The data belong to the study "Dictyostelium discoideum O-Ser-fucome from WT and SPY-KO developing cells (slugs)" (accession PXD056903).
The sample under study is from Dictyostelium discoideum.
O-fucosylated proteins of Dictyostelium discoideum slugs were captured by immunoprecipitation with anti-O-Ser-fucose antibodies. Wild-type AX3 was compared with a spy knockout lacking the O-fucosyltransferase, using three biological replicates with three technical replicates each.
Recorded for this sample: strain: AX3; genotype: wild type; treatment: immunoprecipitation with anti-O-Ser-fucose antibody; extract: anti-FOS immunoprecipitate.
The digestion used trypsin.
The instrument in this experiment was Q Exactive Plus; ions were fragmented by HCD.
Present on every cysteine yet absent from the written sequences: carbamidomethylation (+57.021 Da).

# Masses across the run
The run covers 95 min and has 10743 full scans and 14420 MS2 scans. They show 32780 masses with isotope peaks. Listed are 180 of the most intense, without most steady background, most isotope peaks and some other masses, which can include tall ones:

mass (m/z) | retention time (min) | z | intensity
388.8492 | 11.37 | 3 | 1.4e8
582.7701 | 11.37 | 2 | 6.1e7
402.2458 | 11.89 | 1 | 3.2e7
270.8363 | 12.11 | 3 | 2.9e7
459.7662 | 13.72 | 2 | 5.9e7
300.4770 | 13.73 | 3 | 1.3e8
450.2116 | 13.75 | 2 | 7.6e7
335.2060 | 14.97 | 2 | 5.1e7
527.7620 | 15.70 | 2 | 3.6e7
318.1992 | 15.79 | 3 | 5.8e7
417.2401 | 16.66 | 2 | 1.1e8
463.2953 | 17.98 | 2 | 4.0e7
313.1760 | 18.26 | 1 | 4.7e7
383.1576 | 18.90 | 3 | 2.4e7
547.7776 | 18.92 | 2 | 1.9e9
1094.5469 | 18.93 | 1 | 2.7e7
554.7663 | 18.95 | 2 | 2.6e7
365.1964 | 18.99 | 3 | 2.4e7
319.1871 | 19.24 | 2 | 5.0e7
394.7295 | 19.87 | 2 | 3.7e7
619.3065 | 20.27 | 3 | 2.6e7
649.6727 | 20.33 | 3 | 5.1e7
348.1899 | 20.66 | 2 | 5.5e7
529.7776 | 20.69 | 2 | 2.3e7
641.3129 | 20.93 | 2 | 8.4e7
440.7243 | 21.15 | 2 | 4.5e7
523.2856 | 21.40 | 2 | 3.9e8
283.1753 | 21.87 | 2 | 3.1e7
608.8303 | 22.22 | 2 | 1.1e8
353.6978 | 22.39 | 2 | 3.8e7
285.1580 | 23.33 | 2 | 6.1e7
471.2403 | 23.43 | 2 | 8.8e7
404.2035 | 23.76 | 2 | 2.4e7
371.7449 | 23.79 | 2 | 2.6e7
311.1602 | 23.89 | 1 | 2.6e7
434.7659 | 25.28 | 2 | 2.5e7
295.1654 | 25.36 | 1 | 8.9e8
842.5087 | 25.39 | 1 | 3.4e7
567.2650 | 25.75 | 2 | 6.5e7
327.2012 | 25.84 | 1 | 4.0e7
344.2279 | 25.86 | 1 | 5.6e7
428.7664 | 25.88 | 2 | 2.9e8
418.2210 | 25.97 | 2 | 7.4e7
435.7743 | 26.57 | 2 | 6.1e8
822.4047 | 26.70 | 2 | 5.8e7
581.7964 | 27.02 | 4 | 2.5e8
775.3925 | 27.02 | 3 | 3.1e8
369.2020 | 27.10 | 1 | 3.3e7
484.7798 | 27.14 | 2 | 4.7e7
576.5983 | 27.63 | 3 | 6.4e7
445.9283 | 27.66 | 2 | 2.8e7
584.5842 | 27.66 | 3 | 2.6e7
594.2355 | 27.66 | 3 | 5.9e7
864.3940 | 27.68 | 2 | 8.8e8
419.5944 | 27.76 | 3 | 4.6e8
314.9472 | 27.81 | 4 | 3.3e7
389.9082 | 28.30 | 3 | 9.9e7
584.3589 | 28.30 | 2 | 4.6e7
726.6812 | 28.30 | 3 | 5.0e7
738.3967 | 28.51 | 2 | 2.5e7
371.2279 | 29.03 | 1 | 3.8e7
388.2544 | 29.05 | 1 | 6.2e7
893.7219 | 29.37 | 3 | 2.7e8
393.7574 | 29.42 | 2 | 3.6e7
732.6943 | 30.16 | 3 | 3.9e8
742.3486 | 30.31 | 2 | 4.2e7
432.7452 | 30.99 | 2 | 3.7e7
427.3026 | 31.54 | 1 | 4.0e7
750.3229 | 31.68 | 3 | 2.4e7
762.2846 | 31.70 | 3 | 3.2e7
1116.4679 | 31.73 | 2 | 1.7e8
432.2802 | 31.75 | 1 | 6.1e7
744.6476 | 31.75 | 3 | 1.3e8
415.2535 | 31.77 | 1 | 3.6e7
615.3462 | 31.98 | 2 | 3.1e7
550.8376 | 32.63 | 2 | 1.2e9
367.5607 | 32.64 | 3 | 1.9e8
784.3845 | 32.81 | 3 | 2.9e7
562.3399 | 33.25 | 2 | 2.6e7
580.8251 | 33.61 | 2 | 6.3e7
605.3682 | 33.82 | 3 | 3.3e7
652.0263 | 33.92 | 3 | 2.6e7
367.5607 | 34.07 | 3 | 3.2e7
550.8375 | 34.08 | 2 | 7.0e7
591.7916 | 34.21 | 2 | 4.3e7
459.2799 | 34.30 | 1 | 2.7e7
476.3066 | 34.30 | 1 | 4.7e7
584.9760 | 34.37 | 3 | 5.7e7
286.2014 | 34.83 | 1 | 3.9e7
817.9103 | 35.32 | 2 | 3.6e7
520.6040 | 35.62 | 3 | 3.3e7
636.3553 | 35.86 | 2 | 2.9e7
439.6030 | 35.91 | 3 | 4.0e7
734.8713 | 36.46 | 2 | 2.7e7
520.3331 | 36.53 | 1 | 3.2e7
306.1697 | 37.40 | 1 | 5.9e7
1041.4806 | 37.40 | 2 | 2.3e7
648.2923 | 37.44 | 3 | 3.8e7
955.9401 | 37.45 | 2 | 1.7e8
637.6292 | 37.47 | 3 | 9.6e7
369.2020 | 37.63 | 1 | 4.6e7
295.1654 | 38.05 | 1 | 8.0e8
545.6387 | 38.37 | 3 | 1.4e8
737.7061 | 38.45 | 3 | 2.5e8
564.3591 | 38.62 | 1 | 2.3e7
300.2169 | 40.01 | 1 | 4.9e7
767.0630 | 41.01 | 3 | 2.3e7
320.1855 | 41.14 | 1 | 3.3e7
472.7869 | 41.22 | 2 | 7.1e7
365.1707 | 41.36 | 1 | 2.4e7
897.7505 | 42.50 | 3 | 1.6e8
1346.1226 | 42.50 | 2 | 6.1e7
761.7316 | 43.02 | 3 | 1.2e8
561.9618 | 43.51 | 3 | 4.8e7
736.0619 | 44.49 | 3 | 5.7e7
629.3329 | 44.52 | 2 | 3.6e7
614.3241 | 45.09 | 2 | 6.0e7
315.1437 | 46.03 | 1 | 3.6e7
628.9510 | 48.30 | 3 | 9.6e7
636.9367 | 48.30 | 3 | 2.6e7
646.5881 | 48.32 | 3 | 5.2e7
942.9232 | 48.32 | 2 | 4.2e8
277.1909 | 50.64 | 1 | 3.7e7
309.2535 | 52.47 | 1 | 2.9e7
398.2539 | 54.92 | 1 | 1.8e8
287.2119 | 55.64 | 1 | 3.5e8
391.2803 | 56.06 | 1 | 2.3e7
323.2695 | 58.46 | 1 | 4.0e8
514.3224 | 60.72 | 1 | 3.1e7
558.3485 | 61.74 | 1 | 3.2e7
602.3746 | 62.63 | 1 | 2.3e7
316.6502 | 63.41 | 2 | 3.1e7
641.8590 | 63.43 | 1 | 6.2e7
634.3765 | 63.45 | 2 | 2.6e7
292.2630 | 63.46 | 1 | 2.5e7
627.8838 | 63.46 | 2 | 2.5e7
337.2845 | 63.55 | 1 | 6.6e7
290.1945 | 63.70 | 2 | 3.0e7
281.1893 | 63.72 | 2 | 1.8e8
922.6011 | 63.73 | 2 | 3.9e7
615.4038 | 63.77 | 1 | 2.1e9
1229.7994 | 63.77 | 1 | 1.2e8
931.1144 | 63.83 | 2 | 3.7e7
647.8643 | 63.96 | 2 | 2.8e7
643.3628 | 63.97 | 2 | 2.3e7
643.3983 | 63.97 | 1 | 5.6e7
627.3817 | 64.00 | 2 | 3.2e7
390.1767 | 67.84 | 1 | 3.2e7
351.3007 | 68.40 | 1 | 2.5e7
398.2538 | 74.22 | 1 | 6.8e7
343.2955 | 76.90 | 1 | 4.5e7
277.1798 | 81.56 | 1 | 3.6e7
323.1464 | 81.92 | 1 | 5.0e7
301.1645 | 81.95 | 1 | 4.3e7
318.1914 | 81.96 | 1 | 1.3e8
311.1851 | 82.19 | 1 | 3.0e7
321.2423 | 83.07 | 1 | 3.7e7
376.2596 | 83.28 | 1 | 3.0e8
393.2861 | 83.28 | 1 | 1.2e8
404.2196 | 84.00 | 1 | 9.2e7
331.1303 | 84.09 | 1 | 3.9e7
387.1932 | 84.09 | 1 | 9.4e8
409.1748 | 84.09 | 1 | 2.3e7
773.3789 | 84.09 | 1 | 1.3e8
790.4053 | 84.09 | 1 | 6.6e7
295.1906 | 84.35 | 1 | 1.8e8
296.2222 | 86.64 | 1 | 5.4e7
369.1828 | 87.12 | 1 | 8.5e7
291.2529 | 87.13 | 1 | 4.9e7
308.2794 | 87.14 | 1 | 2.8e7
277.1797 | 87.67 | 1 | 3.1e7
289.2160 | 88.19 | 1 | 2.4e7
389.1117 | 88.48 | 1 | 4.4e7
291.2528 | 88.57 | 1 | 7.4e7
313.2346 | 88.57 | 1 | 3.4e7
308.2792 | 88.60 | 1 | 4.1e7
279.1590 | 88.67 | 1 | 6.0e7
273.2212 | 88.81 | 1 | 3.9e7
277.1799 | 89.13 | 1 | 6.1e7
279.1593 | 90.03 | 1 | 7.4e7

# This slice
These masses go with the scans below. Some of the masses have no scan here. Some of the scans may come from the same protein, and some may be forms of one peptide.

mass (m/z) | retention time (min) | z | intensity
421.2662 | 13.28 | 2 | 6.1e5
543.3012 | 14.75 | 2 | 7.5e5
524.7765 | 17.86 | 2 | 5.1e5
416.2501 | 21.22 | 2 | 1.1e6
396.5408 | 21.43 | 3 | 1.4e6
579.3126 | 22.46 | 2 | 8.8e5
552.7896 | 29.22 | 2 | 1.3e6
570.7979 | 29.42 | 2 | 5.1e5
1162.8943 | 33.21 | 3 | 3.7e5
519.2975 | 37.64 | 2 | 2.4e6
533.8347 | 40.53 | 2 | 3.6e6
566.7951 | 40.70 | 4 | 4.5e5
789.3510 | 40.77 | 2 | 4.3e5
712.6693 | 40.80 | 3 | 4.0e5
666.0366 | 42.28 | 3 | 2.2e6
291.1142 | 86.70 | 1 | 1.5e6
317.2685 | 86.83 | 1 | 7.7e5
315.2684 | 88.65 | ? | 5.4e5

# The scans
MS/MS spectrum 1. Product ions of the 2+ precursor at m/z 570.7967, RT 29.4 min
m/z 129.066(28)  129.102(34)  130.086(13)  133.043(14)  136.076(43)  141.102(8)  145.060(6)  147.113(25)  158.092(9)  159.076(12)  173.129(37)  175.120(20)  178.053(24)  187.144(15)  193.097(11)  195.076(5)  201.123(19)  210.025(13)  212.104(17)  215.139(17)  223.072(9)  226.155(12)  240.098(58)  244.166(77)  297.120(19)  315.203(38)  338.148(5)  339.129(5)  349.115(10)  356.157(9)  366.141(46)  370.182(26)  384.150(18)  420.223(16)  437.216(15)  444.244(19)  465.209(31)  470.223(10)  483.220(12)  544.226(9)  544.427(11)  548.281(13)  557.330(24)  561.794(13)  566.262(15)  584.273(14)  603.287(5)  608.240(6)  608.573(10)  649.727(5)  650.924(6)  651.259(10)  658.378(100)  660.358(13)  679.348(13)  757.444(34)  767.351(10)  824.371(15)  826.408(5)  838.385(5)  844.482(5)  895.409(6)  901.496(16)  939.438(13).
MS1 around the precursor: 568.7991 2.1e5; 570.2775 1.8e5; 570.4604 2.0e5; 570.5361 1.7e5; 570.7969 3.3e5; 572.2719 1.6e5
Fragment assignments: {"129.10": "y1-H2O+", "130.09": "y1-NH3+", "145.06": "int GS", "147.11": "y1+", "173.13": "int VT-CO", "187.14": "int TL-CO", "201.12": "int VT", "212.10": "a2+", "215.14": "int TL", "223.07": "b2-NH3+", "226.16": "y2-H2O+", "240.10": "b2+", "244.17": "y2+", "297.12": "b3+", "315.20": "y3+", "356.16": "a4+", "366.14": "b4-H2O+", "384.15": "b4+", "444.24": "y4+", "465.21": "b5-H2O+", "483.22": "b5+", "557.33": "y5+", "561.79": "p-H2O++", "566.26": "b6-H2O+", "584.27": "b6+", "658.38": "y6+", "679.35": "b7-H2O+", "757.44": "y7+", "844.48": "y8+", "901.50": "y9+"}
Sequences that fit:
1. [-17.0265]-QQGSVTLEAPK (near certain)
Source protein: Uncharacterized protein DDB_G0288133 (DDB_G0288133, Q54JD4)

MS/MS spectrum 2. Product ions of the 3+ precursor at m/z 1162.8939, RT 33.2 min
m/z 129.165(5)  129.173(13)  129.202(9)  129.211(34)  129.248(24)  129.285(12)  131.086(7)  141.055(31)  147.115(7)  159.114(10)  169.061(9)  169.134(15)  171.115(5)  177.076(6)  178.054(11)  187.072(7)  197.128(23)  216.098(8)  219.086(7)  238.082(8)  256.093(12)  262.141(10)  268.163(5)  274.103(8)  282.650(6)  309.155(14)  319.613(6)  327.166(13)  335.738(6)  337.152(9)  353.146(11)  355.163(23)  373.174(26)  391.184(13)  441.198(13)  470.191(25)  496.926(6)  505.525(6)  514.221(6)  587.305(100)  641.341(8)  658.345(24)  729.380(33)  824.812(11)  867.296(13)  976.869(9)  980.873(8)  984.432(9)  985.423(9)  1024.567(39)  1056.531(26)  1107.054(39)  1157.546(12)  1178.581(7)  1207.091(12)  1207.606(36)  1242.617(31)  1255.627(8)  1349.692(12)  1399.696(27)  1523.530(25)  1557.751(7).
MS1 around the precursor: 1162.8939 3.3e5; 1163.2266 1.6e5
Fragment assignments: {"147.12": "y1+", "169.06": "b2-H2O+", "169.13": "int PV-CO", "187.07": "b2+", "197.13": "int PV", "216.10": "int TN", "256.09": "b3-H2O+", "262.14": "y2+", "274.10": "b3+", "355.16": "b4-H2O+", "373.17": "b4+", "391.18": "y3+", "441.20": "int PVED", "470.19": "b5-H2O+", "587.31": "y5+", "658.35": "y6+", "729.38": "y7+", "984.43": "b10-H2O+", "985.42": "b10-NH3+", "1024.57": "y10+", "1056.53": "y20++", "1107.05": "y21++", "1207.09": "y23++", "1242.62": "y24++", "1399.70": "y27++"}
Sequences that fit:
1. EGSVDAETNVATVTPTEGEKESTEPVVAAPVEDK selected as M+1 (very likely)
Source protein: Uncharacterized protein DDB_G0288133 (DDB_G0288133, Q54JD4)

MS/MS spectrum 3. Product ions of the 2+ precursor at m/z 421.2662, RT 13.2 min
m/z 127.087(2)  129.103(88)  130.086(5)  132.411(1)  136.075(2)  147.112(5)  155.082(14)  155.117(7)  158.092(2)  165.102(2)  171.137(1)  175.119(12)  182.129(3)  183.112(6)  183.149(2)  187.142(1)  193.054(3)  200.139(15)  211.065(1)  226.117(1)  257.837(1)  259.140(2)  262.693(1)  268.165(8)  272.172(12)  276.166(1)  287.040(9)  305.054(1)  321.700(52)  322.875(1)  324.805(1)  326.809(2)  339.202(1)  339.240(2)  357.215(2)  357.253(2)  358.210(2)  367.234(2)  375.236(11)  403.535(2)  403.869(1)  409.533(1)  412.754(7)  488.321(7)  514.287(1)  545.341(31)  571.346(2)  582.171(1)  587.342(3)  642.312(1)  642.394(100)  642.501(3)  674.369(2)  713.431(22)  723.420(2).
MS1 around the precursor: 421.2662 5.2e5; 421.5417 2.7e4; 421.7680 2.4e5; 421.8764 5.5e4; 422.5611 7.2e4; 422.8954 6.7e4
Fragment assignments: {"127.09": "int PG-CO", "155.08": "int PG", "158.09": "y1-NH3+", "175.12": "y1+", "182.13": "b2-H2O+", "183.11": "b2-NH3+", "200.14": "b2+", "226.12": "int APG", "259.14": "y2-NH3+", "268.17": "int PGI", "276.17": "y2+", "321.70": "y6++", "339.20": "int APGI", "357.22": "y7++", "358.21": "y3-NH3+", "367.23": "int PGIV", "375.24": "y3+", "412.75": "p-NH3++", "488.32": "y4+", "545.34": "y5+", "642.39": "y6+", "713.43": "y7+"}
Sequences that fit:
1. KAPGIVTR (near certain)
Source protein: ATP synthase subunit alpha, mitochondrial (atp1, Q9XPJ9)

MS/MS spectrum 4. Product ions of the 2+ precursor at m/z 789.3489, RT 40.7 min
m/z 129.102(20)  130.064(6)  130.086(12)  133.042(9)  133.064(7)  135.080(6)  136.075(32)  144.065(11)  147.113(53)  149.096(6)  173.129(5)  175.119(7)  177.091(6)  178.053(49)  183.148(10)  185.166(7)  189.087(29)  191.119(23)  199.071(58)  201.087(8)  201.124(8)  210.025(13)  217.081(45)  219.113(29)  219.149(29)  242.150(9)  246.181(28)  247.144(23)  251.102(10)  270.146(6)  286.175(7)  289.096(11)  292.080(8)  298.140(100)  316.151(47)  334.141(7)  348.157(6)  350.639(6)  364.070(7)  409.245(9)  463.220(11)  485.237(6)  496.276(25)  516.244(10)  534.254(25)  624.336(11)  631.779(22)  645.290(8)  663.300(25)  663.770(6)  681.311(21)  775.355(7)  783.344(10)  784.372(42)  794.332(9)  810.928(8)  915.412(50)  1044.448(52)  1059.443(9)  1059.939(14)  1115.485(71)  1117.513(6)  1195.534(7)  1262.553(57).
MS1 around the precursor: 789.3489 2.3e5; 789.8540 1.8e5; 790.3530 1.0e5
Fragment assignments: {"129.10": "y1-H2O+", "130.09": "y1-NH3+", "133.04": "C(cam) immonium", "136.08": "Y immonium", "147.11": "y1+", "173.13": "int TV-CO", "189.09": "a2+", "191.12": "int FA-CO", "199.07": "b2-H2O+", "201.09": "int AE", "201.12": "int TV", "217.08": "b2+", "219.11": "int FA", "219.15": "int VF-CO", "246.18": "y2+", "247.14": "int VF", "251.10": "int SY", "289.10": "int CQ", "292.08": "int MC", "298.14": "b3-H2O+", "316.15": "b3+", "348.16": "int FAE", "409.25": "y3+", "463.22": "b4+", "496.28": "y4+", "516.24": "b5-H2O+", "534.25": "b5+", "624.34": "y5+", "631.78": "y10++", "645.29": "b6-H2O+", "663.30": "b6+", "681.31": "y11++", "784.37": "y6+", "794.33": "b7+", "915.41": "y7+", "1044.45": "y8+", "1115.49": "y9+", "1262.55": "y10+"}
Sequences that fit:
1. DTVFAEMCQSYVK (near certain)
Source protein: ATP synthase subunit alpha, mitochondrial (atp1, Q9XPJ9)

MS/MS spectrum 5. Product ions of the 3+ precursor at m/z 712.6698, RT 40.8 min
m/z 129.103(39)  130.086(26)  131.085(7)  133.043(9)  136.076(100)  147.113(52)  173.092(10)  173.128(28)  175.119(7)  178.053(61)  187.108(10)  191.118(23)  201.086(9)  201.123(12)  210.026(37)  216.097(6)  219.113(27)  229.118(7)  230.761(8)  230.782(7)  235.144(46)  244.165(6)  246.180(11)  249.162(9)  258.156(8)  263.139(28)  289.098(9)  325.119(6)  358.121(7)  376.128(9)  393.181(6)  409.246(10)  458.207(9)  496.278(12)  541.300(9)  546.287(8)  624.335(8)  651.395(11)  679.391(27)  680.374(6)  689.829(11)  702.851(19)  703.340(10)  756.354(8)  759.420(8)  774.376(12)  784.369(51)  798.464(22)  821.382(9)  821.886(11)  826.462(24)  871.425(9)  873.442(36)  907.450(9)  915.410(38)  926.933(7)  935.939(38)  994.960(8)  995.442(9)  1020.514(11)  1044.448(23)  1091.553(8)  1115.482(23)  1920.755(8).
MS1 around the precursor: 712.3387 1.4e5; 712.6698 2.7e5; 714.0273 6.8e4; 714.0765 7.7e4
Fragment assignments: {"129.10": "y1-H2O+", "130.09": "y1-NH3+", "133.04": "C(cam) immonium", "136.08": "Y immonium", "147.11": "y1+", "173.09": "int AE-CO", "173.13": "int TV-CO", "191.12": "a2+", "201.09": "int AE", "201.12": "int TV", "216.10": "int QS", "219.11": "b2+", "235.14": "int YV-CO", "246.18": "y2+", "263.14": "int YV", "289.10": "int CQ", "358.12": "int CQS-H2O", "376.13": "int CQS", "409.25": "y3+", "458.21": "y7++", "496.28": "y4+", "541.30": "int PKDTV", "546.29": "b10++", "624.34": "y5+", "756.35": "b7-H2O+", "774.38": "b7+", "784.37": "y6+", "873.44": "b8+", "915.41": "y7+", "994.96": "b17++", "1020.51": "b9+", "1044.45": "y8+", "1091.55": "b10+", "1115.48": "y9+"}
Sequences that fit:
1. AFNPKDTVFAEMCQSYVK selected as M+1 (near certain)
Source protein: ATP synthase subunit alpha, mitochondrial (atp1, Q9XPJ9)

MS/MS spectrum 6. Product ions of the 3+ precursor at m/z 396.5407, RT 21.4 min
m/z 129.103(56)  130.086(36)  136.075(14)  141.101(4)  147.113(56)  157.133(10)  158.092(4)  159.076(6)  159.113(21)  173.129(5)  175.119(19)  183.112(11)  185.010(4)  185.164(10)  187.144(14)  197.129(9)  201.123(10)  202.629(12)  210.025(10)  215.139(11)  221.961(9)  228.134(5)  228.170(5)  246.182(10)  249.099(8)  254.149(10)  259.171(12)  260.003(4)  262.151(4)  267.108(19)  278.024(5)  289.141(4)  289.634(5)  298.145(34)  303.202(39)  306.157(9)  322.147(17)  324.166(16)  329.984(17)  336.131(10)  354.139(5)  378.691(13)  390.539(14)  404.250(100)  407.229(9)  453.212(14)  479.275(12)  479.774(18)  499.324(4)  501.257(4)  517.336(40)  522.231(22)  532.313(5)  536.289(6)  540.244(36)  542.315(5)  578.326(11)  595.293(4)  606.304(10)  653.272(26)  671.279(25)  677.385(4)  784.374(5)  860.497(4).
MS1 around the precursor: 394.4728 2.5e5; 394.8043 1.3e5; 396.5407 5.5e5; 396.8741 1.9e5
Fragment assignments: {"129.10": "y1-H2O+", "130.09": "y1-NH3+", "147.11": "y1+", "159.08": "int TG", "159.11": "a2+", "187.14": "int LT-CO", "197.13": "int LT-H2O", "202.63": "y4++", "215.14": "int LT", "228.17": "y2-H2O+", "246.18": "y2+", "249.10": "int HE-H2O", "259.17": "y5++", "267.11": "int HE", "303.20": "y3+", "306.16": "b3-H2O+", "324.17": "b3+", "336.13": "int HES-H2O", "354.14": "int HES", "390.54": "p-H2O+++", "404.25": "y4+", "453.21": "b4+", "499.32": "y5-H2O+", "501.26": "y9++", "517.34": "y5+", "522.23": "b5-H2O+", "540.24": "b5+", "653.27": "b6-H2O+", "671.28": "b6+", "784.37": "b7+"}
Sequences that fit:
1. SVHESMLTGVK (near certain)
Source protein: ATP synthase subunit alpha, mitochondrial (atp1, Q9XPJ9)

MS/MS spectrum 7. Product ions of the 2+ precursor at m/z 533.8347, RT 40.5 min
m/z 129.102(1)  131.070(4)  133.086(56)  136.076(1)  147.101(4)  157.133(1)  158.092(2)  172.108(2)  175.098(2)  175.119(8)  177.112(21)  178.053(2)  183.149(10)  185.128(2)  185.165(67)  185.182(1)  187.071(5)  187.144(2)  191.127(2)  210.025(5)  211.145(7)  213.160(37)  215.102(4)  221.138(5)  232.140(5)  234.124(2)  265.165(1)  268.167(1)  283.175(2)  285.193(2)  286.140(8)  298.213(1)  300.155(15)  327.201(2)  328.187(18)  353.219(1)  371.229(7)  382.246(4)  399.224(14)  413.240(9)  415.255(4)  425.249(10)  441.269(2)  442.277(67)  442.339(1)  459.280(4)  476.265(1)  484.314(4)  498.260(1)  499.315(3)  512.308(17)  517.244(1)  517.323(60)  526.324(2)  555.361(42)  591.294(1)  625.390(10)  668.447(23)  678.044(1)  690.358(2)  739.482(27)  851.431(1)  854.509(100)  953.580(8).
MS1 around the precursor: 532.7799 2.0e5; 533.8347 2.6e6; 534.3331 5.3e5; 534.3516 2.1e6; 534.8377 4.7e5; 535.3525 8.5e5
Fragment assignments: {"157.13": "int AL-CO", "158.09": "y1-NH3+", "175.12": "y1+", "183.15": "int LP-CO", "185.13": "int AL", "185.17": "a2+", "187.07": "int DA", "211.15": "int LP", "213.16": "b2+", "215.10": "int VD", "232.14": "y2+", "268.17": "int PIG", "286.14": "int VDA", "298.21": "int ALL", "300.16": "int DAL", "328.19": "b3+", "371.23": "a4+", "399.22": "b4+", "413.24": "int DALL", "425.25": "y4-NH3+", "442.28": "y4+", "484.31": "a5+", "512.31": "b5+", "555.36": "y5+", "625.39": "b6+", "668.45": "y6+", "739.48": "y7+", "854.51": "y8+", "953.58": "y9+"}
Sequences that fit:
1. IVDALLPIGR (near certain)
Source protein: ATP synthase subunit alpha, mitochondrial (atp1, Q9XPJ9)

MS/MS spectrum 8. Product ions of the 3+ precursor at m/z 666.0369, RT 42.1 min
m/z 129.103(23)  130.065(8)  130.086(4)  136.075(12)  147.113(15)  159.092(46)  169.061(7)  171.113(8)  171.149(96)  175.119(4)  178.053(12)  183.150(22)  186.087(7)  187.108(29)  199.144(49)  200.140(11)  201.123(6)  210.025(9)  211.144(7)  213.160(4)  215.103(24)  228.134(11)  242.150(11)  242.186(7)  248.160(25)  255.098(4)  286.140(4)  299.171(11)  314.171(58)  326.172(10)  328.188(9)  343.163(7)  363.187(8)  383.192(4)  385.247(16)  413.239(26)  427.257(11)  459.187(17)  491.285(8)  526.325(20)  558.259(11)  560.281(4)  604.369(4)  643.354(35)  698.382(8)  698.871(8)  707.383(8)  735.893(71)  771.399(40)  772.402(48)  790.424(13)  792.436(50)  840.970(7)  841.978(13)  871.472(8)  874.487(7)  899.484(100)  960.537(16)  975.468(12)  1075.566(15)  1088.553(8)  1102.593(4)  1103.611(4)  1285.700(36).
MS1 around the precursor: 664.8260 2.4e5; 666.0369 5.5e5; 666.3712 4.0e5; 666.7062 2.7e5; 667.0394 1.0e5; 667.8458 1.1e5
Fragment assignments: {"129.10": "y1-H2O+", "130.09": "y1-NH3+", "147.11": "y1+", "171.11": "int LG", "171.15": "a2+", "183.15": "int PI-CO", "186.09": "int GQ", "187.11": "int VD-CO", "199.14": "b2+", "211.14": "int PI", "213.16": "int VL", "215.10": "int VD", "228.13": "int GLG", "242.19": "int LK", "248.16": "y2+", "286.14": "int IDG", "299.17": "int LGQ", "314.17": "b3+", "326.17": "int PID", "328.19": "int DVL", "343.16": "int DGLG", "363.19": "y3+", "383.19": "int PIDG", "385.25": "a4+", "413.24": "b4+", "427.26": "int VDVL", "491.29": "y4+", "526.33": "b5+", "604.37": "y5+", "643.35": "y12++", "698.38": "y13-H2O++", "698.87": "y13-NH3++", "707.38": "y13++", "735.89": "y14++", "790.42": "y7+", "792.44": "y15++", "841.98": "y16++", "899.48": "y17++", "960.54": "y9+", "1075.57": "y10+", "1285.70": "y12+"}
Sequences that fit:
1. VVDVLGQPIDGLGELKDTK (near certain)
Source protein: ATP synthase subunit alpha, mitochondrial (atp1, Q9XPJ9)

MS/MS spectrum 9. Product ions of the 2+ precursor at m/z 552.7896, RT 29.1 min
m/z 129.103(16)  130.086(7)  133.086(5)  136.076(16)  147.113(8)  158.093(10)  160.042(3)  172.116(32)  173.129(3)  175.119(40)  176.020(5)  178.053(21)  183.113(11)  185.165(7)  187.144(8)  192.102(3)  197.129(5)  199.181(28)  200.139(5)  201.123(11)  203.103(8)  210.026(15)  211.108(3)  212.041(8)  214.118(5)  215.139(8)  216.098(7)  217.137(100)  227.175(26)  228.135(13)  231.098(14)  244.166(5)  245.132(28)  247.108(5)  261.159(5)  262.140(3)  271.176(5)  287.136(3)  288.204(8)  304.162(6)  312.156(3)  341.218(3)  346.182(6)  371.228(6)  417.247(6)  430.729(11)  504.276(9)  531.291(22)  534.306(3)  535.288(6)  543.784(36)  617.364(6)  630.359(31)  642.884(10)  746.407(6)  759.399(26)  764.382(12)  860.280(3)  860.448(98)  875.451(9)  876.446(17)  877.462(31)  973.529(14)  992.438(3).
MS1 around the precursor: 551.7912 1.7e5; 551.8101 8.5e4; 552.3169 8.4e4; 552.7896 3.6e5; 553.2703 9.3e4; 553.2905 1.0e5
Fragment assignments: {"158.09": "y1-NH3+", "175.12": "y1+", "187.14": "int LT-CO", "197.13": "int LT-H2O", "203.10": "int TE-CO", "214.12": "int VN", "215.14": "int LT", "217.14": "a2+", "231.10": "int TE", "245.13": "b2+", "287.14": "y2-NH3+", "304.16": "y2+", "346.18": "b3+", "417.25": "y3+", "430.73": "y7++", "531.29": "y4+", "543.78": "p-H2O++", "630.36": "y5+", "759.40": "y6+", "860.45": "y7+", "973.53": "y8+"}
Sequences that fit:
1. MLTEVNIER (near certain)
Source protein: ATP synthase subunit alpha, mitochondrial (atp1, Q9XPJ9)
Apparently also in the isolation window: LNEELSELR, charge 2, m/z 551.79; its peaks: b2+ 228.14, y2+ 288.20, y4+ 504.28, y5+ 617.36, y6+ 746.41, y7+ 875.45

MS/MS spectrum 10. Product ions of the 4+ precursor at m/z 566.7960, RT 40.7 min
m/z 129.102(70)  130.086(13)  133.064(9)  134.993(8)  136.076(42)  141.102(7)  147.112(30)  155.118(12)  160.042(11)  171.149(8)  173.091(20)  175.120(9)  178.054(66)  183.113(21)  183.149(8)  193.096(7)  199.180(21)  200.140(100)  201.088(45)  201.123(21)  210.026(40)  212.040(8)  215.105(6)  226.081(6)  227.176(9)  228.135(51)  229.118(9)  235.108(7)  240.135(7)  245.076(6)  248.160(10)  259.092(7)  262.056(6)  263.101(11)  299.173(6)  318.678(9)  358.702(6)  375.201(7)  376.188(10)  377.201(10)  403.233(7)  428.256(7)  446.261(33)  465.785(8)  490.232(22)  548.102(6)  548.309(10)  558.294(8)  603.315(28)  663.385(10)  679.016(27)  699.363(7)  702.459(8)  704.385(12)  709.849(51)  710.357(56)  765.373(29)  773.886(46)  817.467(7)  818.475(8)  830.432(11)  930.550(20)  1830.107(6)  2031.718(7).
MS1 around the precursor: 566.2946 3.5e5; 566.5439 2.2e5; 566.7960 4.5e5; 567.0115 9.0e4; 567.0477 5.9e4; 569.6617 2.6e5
Fragment assignments: {"129.10": "y1-H2O+", "130.09": "y1-NH3+", "147.11": "y1+", "199.18": "int LL-CO", "200.14": "a2+", "201.12": "int DL-CO", "227.18": "int LL", "228.14": "b2+", "229.12": "int DL", "235.11": "int FD-CO", "245.08": "int DE", "248.16": "y2+", "259.09": "int EE", "263.10": "int FD", "375.20": "b3+", "376.19": "int LFD", "428.26": "y4-H2O+", "446.26": "y4+", "465.79": "y8++", "490.23": "b4+", "603.32": "b5+", "679.02": "y17+++", "699.36": "b6-NH3+", "702.46": "y6+", "709.85": "y12++", "710.36": "y12++ M+1", "765.37": "y13-NH3++", "773.89": "y13++", "830.43": "y14++", "930.55": "y8+"}
Sequences that fit:
1. NLFDLLQDDEEVEKKPTTK selected as M+2 (near certain)
Source protein: Uncharacterized protein DDB_G0288133 (DDB_G0288133, Q54JD4)

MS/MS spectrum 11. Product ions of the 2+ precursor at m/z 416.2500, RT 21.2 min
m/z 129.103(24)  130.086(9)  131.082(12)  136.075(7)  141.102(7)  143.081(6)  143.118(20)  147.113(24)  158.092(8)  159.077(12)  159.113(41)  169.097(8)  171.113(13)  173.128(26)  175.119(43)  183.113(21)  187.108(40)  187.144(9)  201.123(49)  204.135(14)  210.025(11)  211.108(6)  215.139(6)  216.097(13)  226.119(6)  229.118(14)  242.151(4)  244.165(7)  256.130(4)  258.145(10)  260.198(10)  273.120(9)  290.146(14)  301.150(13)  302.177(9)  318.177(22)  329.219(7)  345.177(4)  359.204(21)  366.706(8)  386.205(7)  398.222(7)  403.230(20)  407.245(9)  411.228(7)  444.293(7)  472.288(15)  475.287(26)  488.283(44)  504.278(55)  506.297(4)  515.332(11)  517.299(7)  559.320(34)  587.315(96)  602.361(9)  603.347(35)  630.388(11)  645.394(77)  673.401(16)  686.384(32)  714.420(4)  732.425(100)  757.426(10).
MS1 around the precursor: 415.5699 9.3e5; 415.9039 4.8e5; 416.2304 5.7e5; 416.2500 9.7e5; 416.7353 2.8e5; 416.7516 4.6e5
Fragment assignments: {"129.10": "y1-H2O+", "130.09": "y1-NH3+", "147.11": "y1+", "159.11": "a2+", "169.10": "b2-H2O+", "187.11": "b2+", "226.12": "b3-H2O+", "258.15": "int SGL", "260.20": "y2+", "345.18": "int SGLS", "386.21": "int GLSQ", "407.25": "p-H2O++", "475.29": "y4+", "645.39": "y6+", "714.42": "y7-H2O+", "732.43": "y7+"}
Sequences that fit:
1. VSGLSQIK (near certain)
Source protein: ATP synthase subunit alpha, mitochondrial (atp1, Q9XPJ9)
Apparently also in the isolation window: RTTIDVAAVNGK, charge 3, m/z 415.57; its peaks: y2+ 204.14, y3+ 318.18, b3+ 359.20, b4+ 472.29, y5+ 488.28, y6+ 559.32, b5+ 587.32, b6+ 686.38

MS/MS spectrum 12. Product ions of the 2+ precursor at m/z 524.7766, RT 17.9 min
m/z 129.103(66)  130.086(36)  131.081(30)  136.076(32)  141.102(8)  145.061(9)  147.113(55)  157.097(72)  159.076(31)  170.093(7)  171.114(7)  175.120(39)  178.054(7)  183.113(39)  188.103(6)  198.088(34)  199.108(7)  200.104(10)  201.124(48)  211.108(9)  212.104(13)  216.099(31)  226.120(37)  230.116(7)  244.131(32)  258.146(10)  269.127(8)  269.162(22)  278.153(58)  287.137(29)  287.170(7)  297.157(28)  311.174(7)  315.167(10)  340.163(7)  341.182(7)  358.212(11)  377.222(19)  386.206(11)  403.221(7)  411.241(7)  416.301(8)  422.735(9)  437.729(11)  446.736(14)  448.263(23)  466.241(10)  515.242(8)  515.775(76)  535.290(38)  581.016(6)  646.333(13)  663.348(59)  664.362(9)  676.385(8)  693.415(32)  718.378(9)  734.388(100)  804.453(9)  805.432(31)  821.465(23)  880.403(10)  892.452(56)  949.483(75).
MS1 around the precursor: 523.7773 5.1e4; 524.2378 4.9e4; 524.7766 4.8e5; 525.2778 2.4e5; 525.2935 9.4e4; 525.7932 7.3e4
Fragment assignments: {"129.10": "a2+", "130.09": "y1-NH3+", "131.08": "int SA-CO", "145.06": "int GS", "147.11": "y1+", "157.10": "b2+", "159.08": "int SA", "171.11": "int AV", "188.10": "int QS-CO", "198.09": "int QS-H2O", "200.10": "int AQ", "212.10": "int SAA-H2O", "216.10": "int QS", "226.12": "b3-H2O+", "230.12": "int SAA", "244.13": "b3+", "258.15": "int SAV", "269.13": "int AQS-H2O", "278.15": "y2+", "287.14": "int AQS", "287.17": "a4+", "297.16": "b4-H2O+", "315.17": "b4+", "358.21": "a5+", "377.22": "y3+", "386.21": "b5+", "403.22": "y8++", "437.73": "y9-H2O++", "446.74": "y9++", "448.26": "y4+", "466.24": "y10-H2O++", "515.78": "p-H2O++", "535.29": "y5+", "646.33": "y6-NH3+", "663.35": "y6+", "734.39": "y7+", "805.43": "y8+", "892.45": "y9+", "949.48": "y10+"}
Sequences that fit:
1. VGSAAQSAVMK (near certain)
Source protein: ATP synthase subunit alpha, mitochondrial (atp1, Q9XPJ9)

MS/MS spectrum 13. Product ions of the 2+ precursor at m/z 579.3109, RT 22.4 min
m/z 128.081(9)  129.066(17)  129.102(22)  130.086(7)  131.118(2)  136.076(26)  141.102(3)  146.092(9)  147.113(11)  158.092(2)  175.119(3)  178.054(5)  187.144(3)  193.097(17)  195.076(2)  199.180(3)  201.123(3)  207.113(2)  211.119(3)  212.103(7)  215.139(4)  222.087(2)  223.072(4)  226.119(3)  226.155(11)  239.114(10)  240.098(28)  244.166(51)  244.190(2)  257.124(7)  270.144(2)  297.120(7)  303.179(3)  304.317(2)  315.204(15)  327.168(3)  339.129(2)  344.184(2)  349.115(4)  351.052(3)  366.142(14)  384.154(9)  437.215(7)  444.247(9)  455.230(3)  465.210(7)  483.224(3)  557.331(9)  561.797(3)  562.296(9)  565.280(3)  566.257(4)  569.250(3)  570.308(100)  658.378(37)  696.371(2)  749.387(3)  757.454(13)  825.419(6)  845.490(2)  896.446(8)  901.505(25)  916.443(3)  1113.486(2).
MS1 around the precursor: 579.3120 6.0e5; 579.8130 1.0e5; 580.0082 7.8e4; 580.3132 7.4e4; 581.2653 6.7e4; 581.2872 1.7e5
Against scan 1, this peptide measures about 17.03 Da heavier. Shared peaks include scan 1's y1+, y2+, y3+, y4+, y5+, y6+, y7+ and y9+. Moved by the same mass: that scan's b2+ to 257.12.
Fragment assignments: {"129.10": "y1-H2O+", "130.09": "y1-NH3+", "147.11": "y1+", "187.14": "int TL-CO", "201.12": "int VT", "215.14": "int TL", "226.16": "y2-H2O+", "239.11": "b2-H2O+", "240.10": "b2-NH3+", "244.17": "y2+", "257.12": "b2+", "297.12": "b3-NH3+", "315.20": "y3+", "344.18": "int TLE", "384.15": "b4-NH3+", "444.25": "y4+", "483.22": "b5-NH3+", "557.33": "y5+", "570.31": "p-H2O++", "658.38": "y6+", "696.37": "b7-H2O+", "757.45": "y7+", "825.42": "b8-H2O+", "896.45": "b9-H2O+", "901.51": "y9+"}
Sequences that fit:
1. QQGSVTLEAPK (near certain)
Source protein: Uncharacterized protein DDB_G0288133 (DDB_G0288133, Q54JD4)

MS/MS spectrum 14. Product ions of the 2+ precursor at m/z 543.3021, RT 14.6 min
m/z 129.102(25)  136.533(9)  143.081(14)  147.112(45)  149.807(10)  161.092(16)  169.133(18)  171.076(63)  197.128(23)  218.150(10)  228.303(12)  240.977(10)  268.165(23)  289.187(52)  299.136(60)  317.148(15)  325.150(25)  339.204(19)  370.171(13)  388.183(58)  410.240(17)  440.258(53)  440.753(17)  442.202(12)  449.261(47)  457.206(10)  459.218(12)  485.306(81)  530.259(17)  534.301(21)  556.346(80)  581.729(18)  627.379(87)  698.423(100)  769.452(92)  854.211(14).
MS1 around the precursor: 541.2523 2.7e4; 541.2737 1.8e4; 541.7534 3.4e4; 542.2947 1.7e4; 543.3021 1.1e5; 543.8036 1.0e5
Fragment assignments: {"129.10": "y1-H2O+", "143.08": "int AA", "147.11": "y1+", "161.09": "a2+", "169.13": "int PV-CO", "171.08": "b2-H2O+", "197.13": "int PV", "218.15": "y2+", "268.17": "int APV", "289.19": "y3+", "299.14": "b3-H2O+", "317.15": "b3+", "339.20": "int AAPV", "370.17": "b4-H2O+", "388.18": "b4+", "440.75": "y10-NH3++", "449.26": "y10++", "459.22": "b5+", "485.31": "y5+", "530.26": "b6+", "534.30": "p-H2O++", "556.35": "y6+", "627.38": "y7+", "698.42": "y8+", "769.45": "y9+"}
Sequences that fit:
1. STQAAAAPVAAK (near certain)
Source protein: Uncharacterized protein DDB_G0288133 (DDB_G0288133, Q54JD4)

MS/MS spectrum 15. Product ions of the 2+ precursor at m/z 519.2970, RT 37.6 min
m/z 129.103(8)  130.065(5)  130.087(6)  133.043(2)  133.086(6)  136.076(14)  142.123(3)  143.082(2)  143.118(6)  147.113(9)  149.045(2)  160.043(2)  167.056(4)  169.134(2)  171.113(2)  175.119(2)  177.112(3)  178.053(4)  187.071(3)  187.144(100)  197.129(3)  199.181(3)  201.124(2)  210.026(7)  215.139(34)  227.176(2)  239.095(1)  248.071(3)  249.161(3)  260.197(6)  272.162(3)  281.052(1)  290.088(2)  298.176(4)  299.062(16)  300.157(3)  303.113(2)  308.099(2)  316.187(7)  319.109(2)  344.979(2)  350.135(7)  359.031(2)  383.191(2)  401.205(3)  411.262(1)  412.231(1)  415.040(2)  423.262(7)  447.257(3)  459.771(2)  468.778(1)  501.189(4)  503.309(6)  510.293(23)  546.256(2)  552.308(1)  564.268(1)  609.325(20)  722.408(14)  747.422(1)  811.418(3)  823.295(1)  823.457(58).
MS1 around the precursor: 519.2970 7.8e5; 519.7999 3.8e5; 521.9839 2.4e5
Fragment assignments: {"129.10": "y1-H2O+", "130.09": "y1-NH3+", "136.08": "Y immonium", "143.12": "int LG-CO", "147.11": "y1+", "171.11": "int LG", "187.07": "int GE", "187.14": "a2+", "197.13": "b2-H2O+", "215.14": "b2+", "260.20": "y2+", "272.16": "int TLG", "298.18": "b3-H2O+", "300.16": "int LGE", "316.19": "b3+", "350.14": "int GEY", "401.21": "int TLGE", "411.26": "b4-H2O+", "412.23": "y7++", "423.26": "y3+", "459.77": "y8-H2O++", "468.78": "y8++", "510.29": "p-H2O++", "552.31": "y4+", "609.33": "y5+", "722.41": "y6+", "823.46": "y7+"}
Sequences that fit:
1. TLTLGEYLK (near certain)
Source protein: Uncharacterized protein DDB_G0288133 (DDB_G0288133, Q54JD4)

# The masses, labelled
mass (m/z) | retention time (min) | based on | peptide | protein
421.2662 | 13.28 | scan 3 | KAPGIVTR | atp1
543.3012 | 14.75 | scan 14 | STQAAAAPVAAK | DDB_G0288133
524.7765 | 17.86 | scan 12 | VGSAAQSAVMK | atp1
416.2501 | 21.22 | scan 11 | VSGLSQIK | atp1
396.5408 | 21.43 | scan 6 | SVHESMLTGVK | atp1
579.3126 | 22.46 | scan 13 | QQGSVTLEAPK | DDB_G0288133
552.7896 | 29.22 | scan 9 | MLTEVNIER | atp1
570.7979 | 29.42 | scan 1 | [-17.0265]-QQGSVTLEAPK | DDB_G0288133
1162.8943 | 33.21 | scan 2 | EGSVDAETNVATVTPTEGEKESTEPVVAAPVEDK selected as M+1 | DDB_G0288133
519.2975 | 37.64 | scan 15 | TLTLGEYLK | DDB_G0288133
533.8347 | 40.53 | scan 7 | IVDALLPIGR | atp1
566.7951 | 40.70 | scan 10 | NLFDLLQDDEEVEKKPTTK selected as M+2 | DDB_G0288133
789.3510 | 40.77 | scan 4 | DTVFAEMCQSYVK | atp1
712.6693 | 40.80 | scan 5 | AFNPKDTVFAEMCQSYVK selected as M+1 | atp1
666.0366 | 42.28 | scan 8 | VVDVLGQPIDGLGELKDTK | atp1
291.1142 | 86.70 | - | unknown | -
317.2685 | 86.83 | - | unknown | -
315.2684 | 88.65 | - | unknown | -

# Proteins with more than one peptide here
- Scans 1, 2, 10, 13, 14 and 15: 5 peptides of Uncharacterized protein DDB_G0288133 (DDB_G0288133, Q54JD4). These scans cover residues 6-36 and 130-183 of its 265 residues.
- Scans 3, 4, 5, 6, 7, 8, 9, 11 and 12: 9 peptides of ATP synthase subunit alpha, mitochondrial (atp1, Q9XPJ9). These scans cover residues 6-14, 56-63, 123-141, 151-158, 160-180, 386-396 and 502-519 of its 519 residues.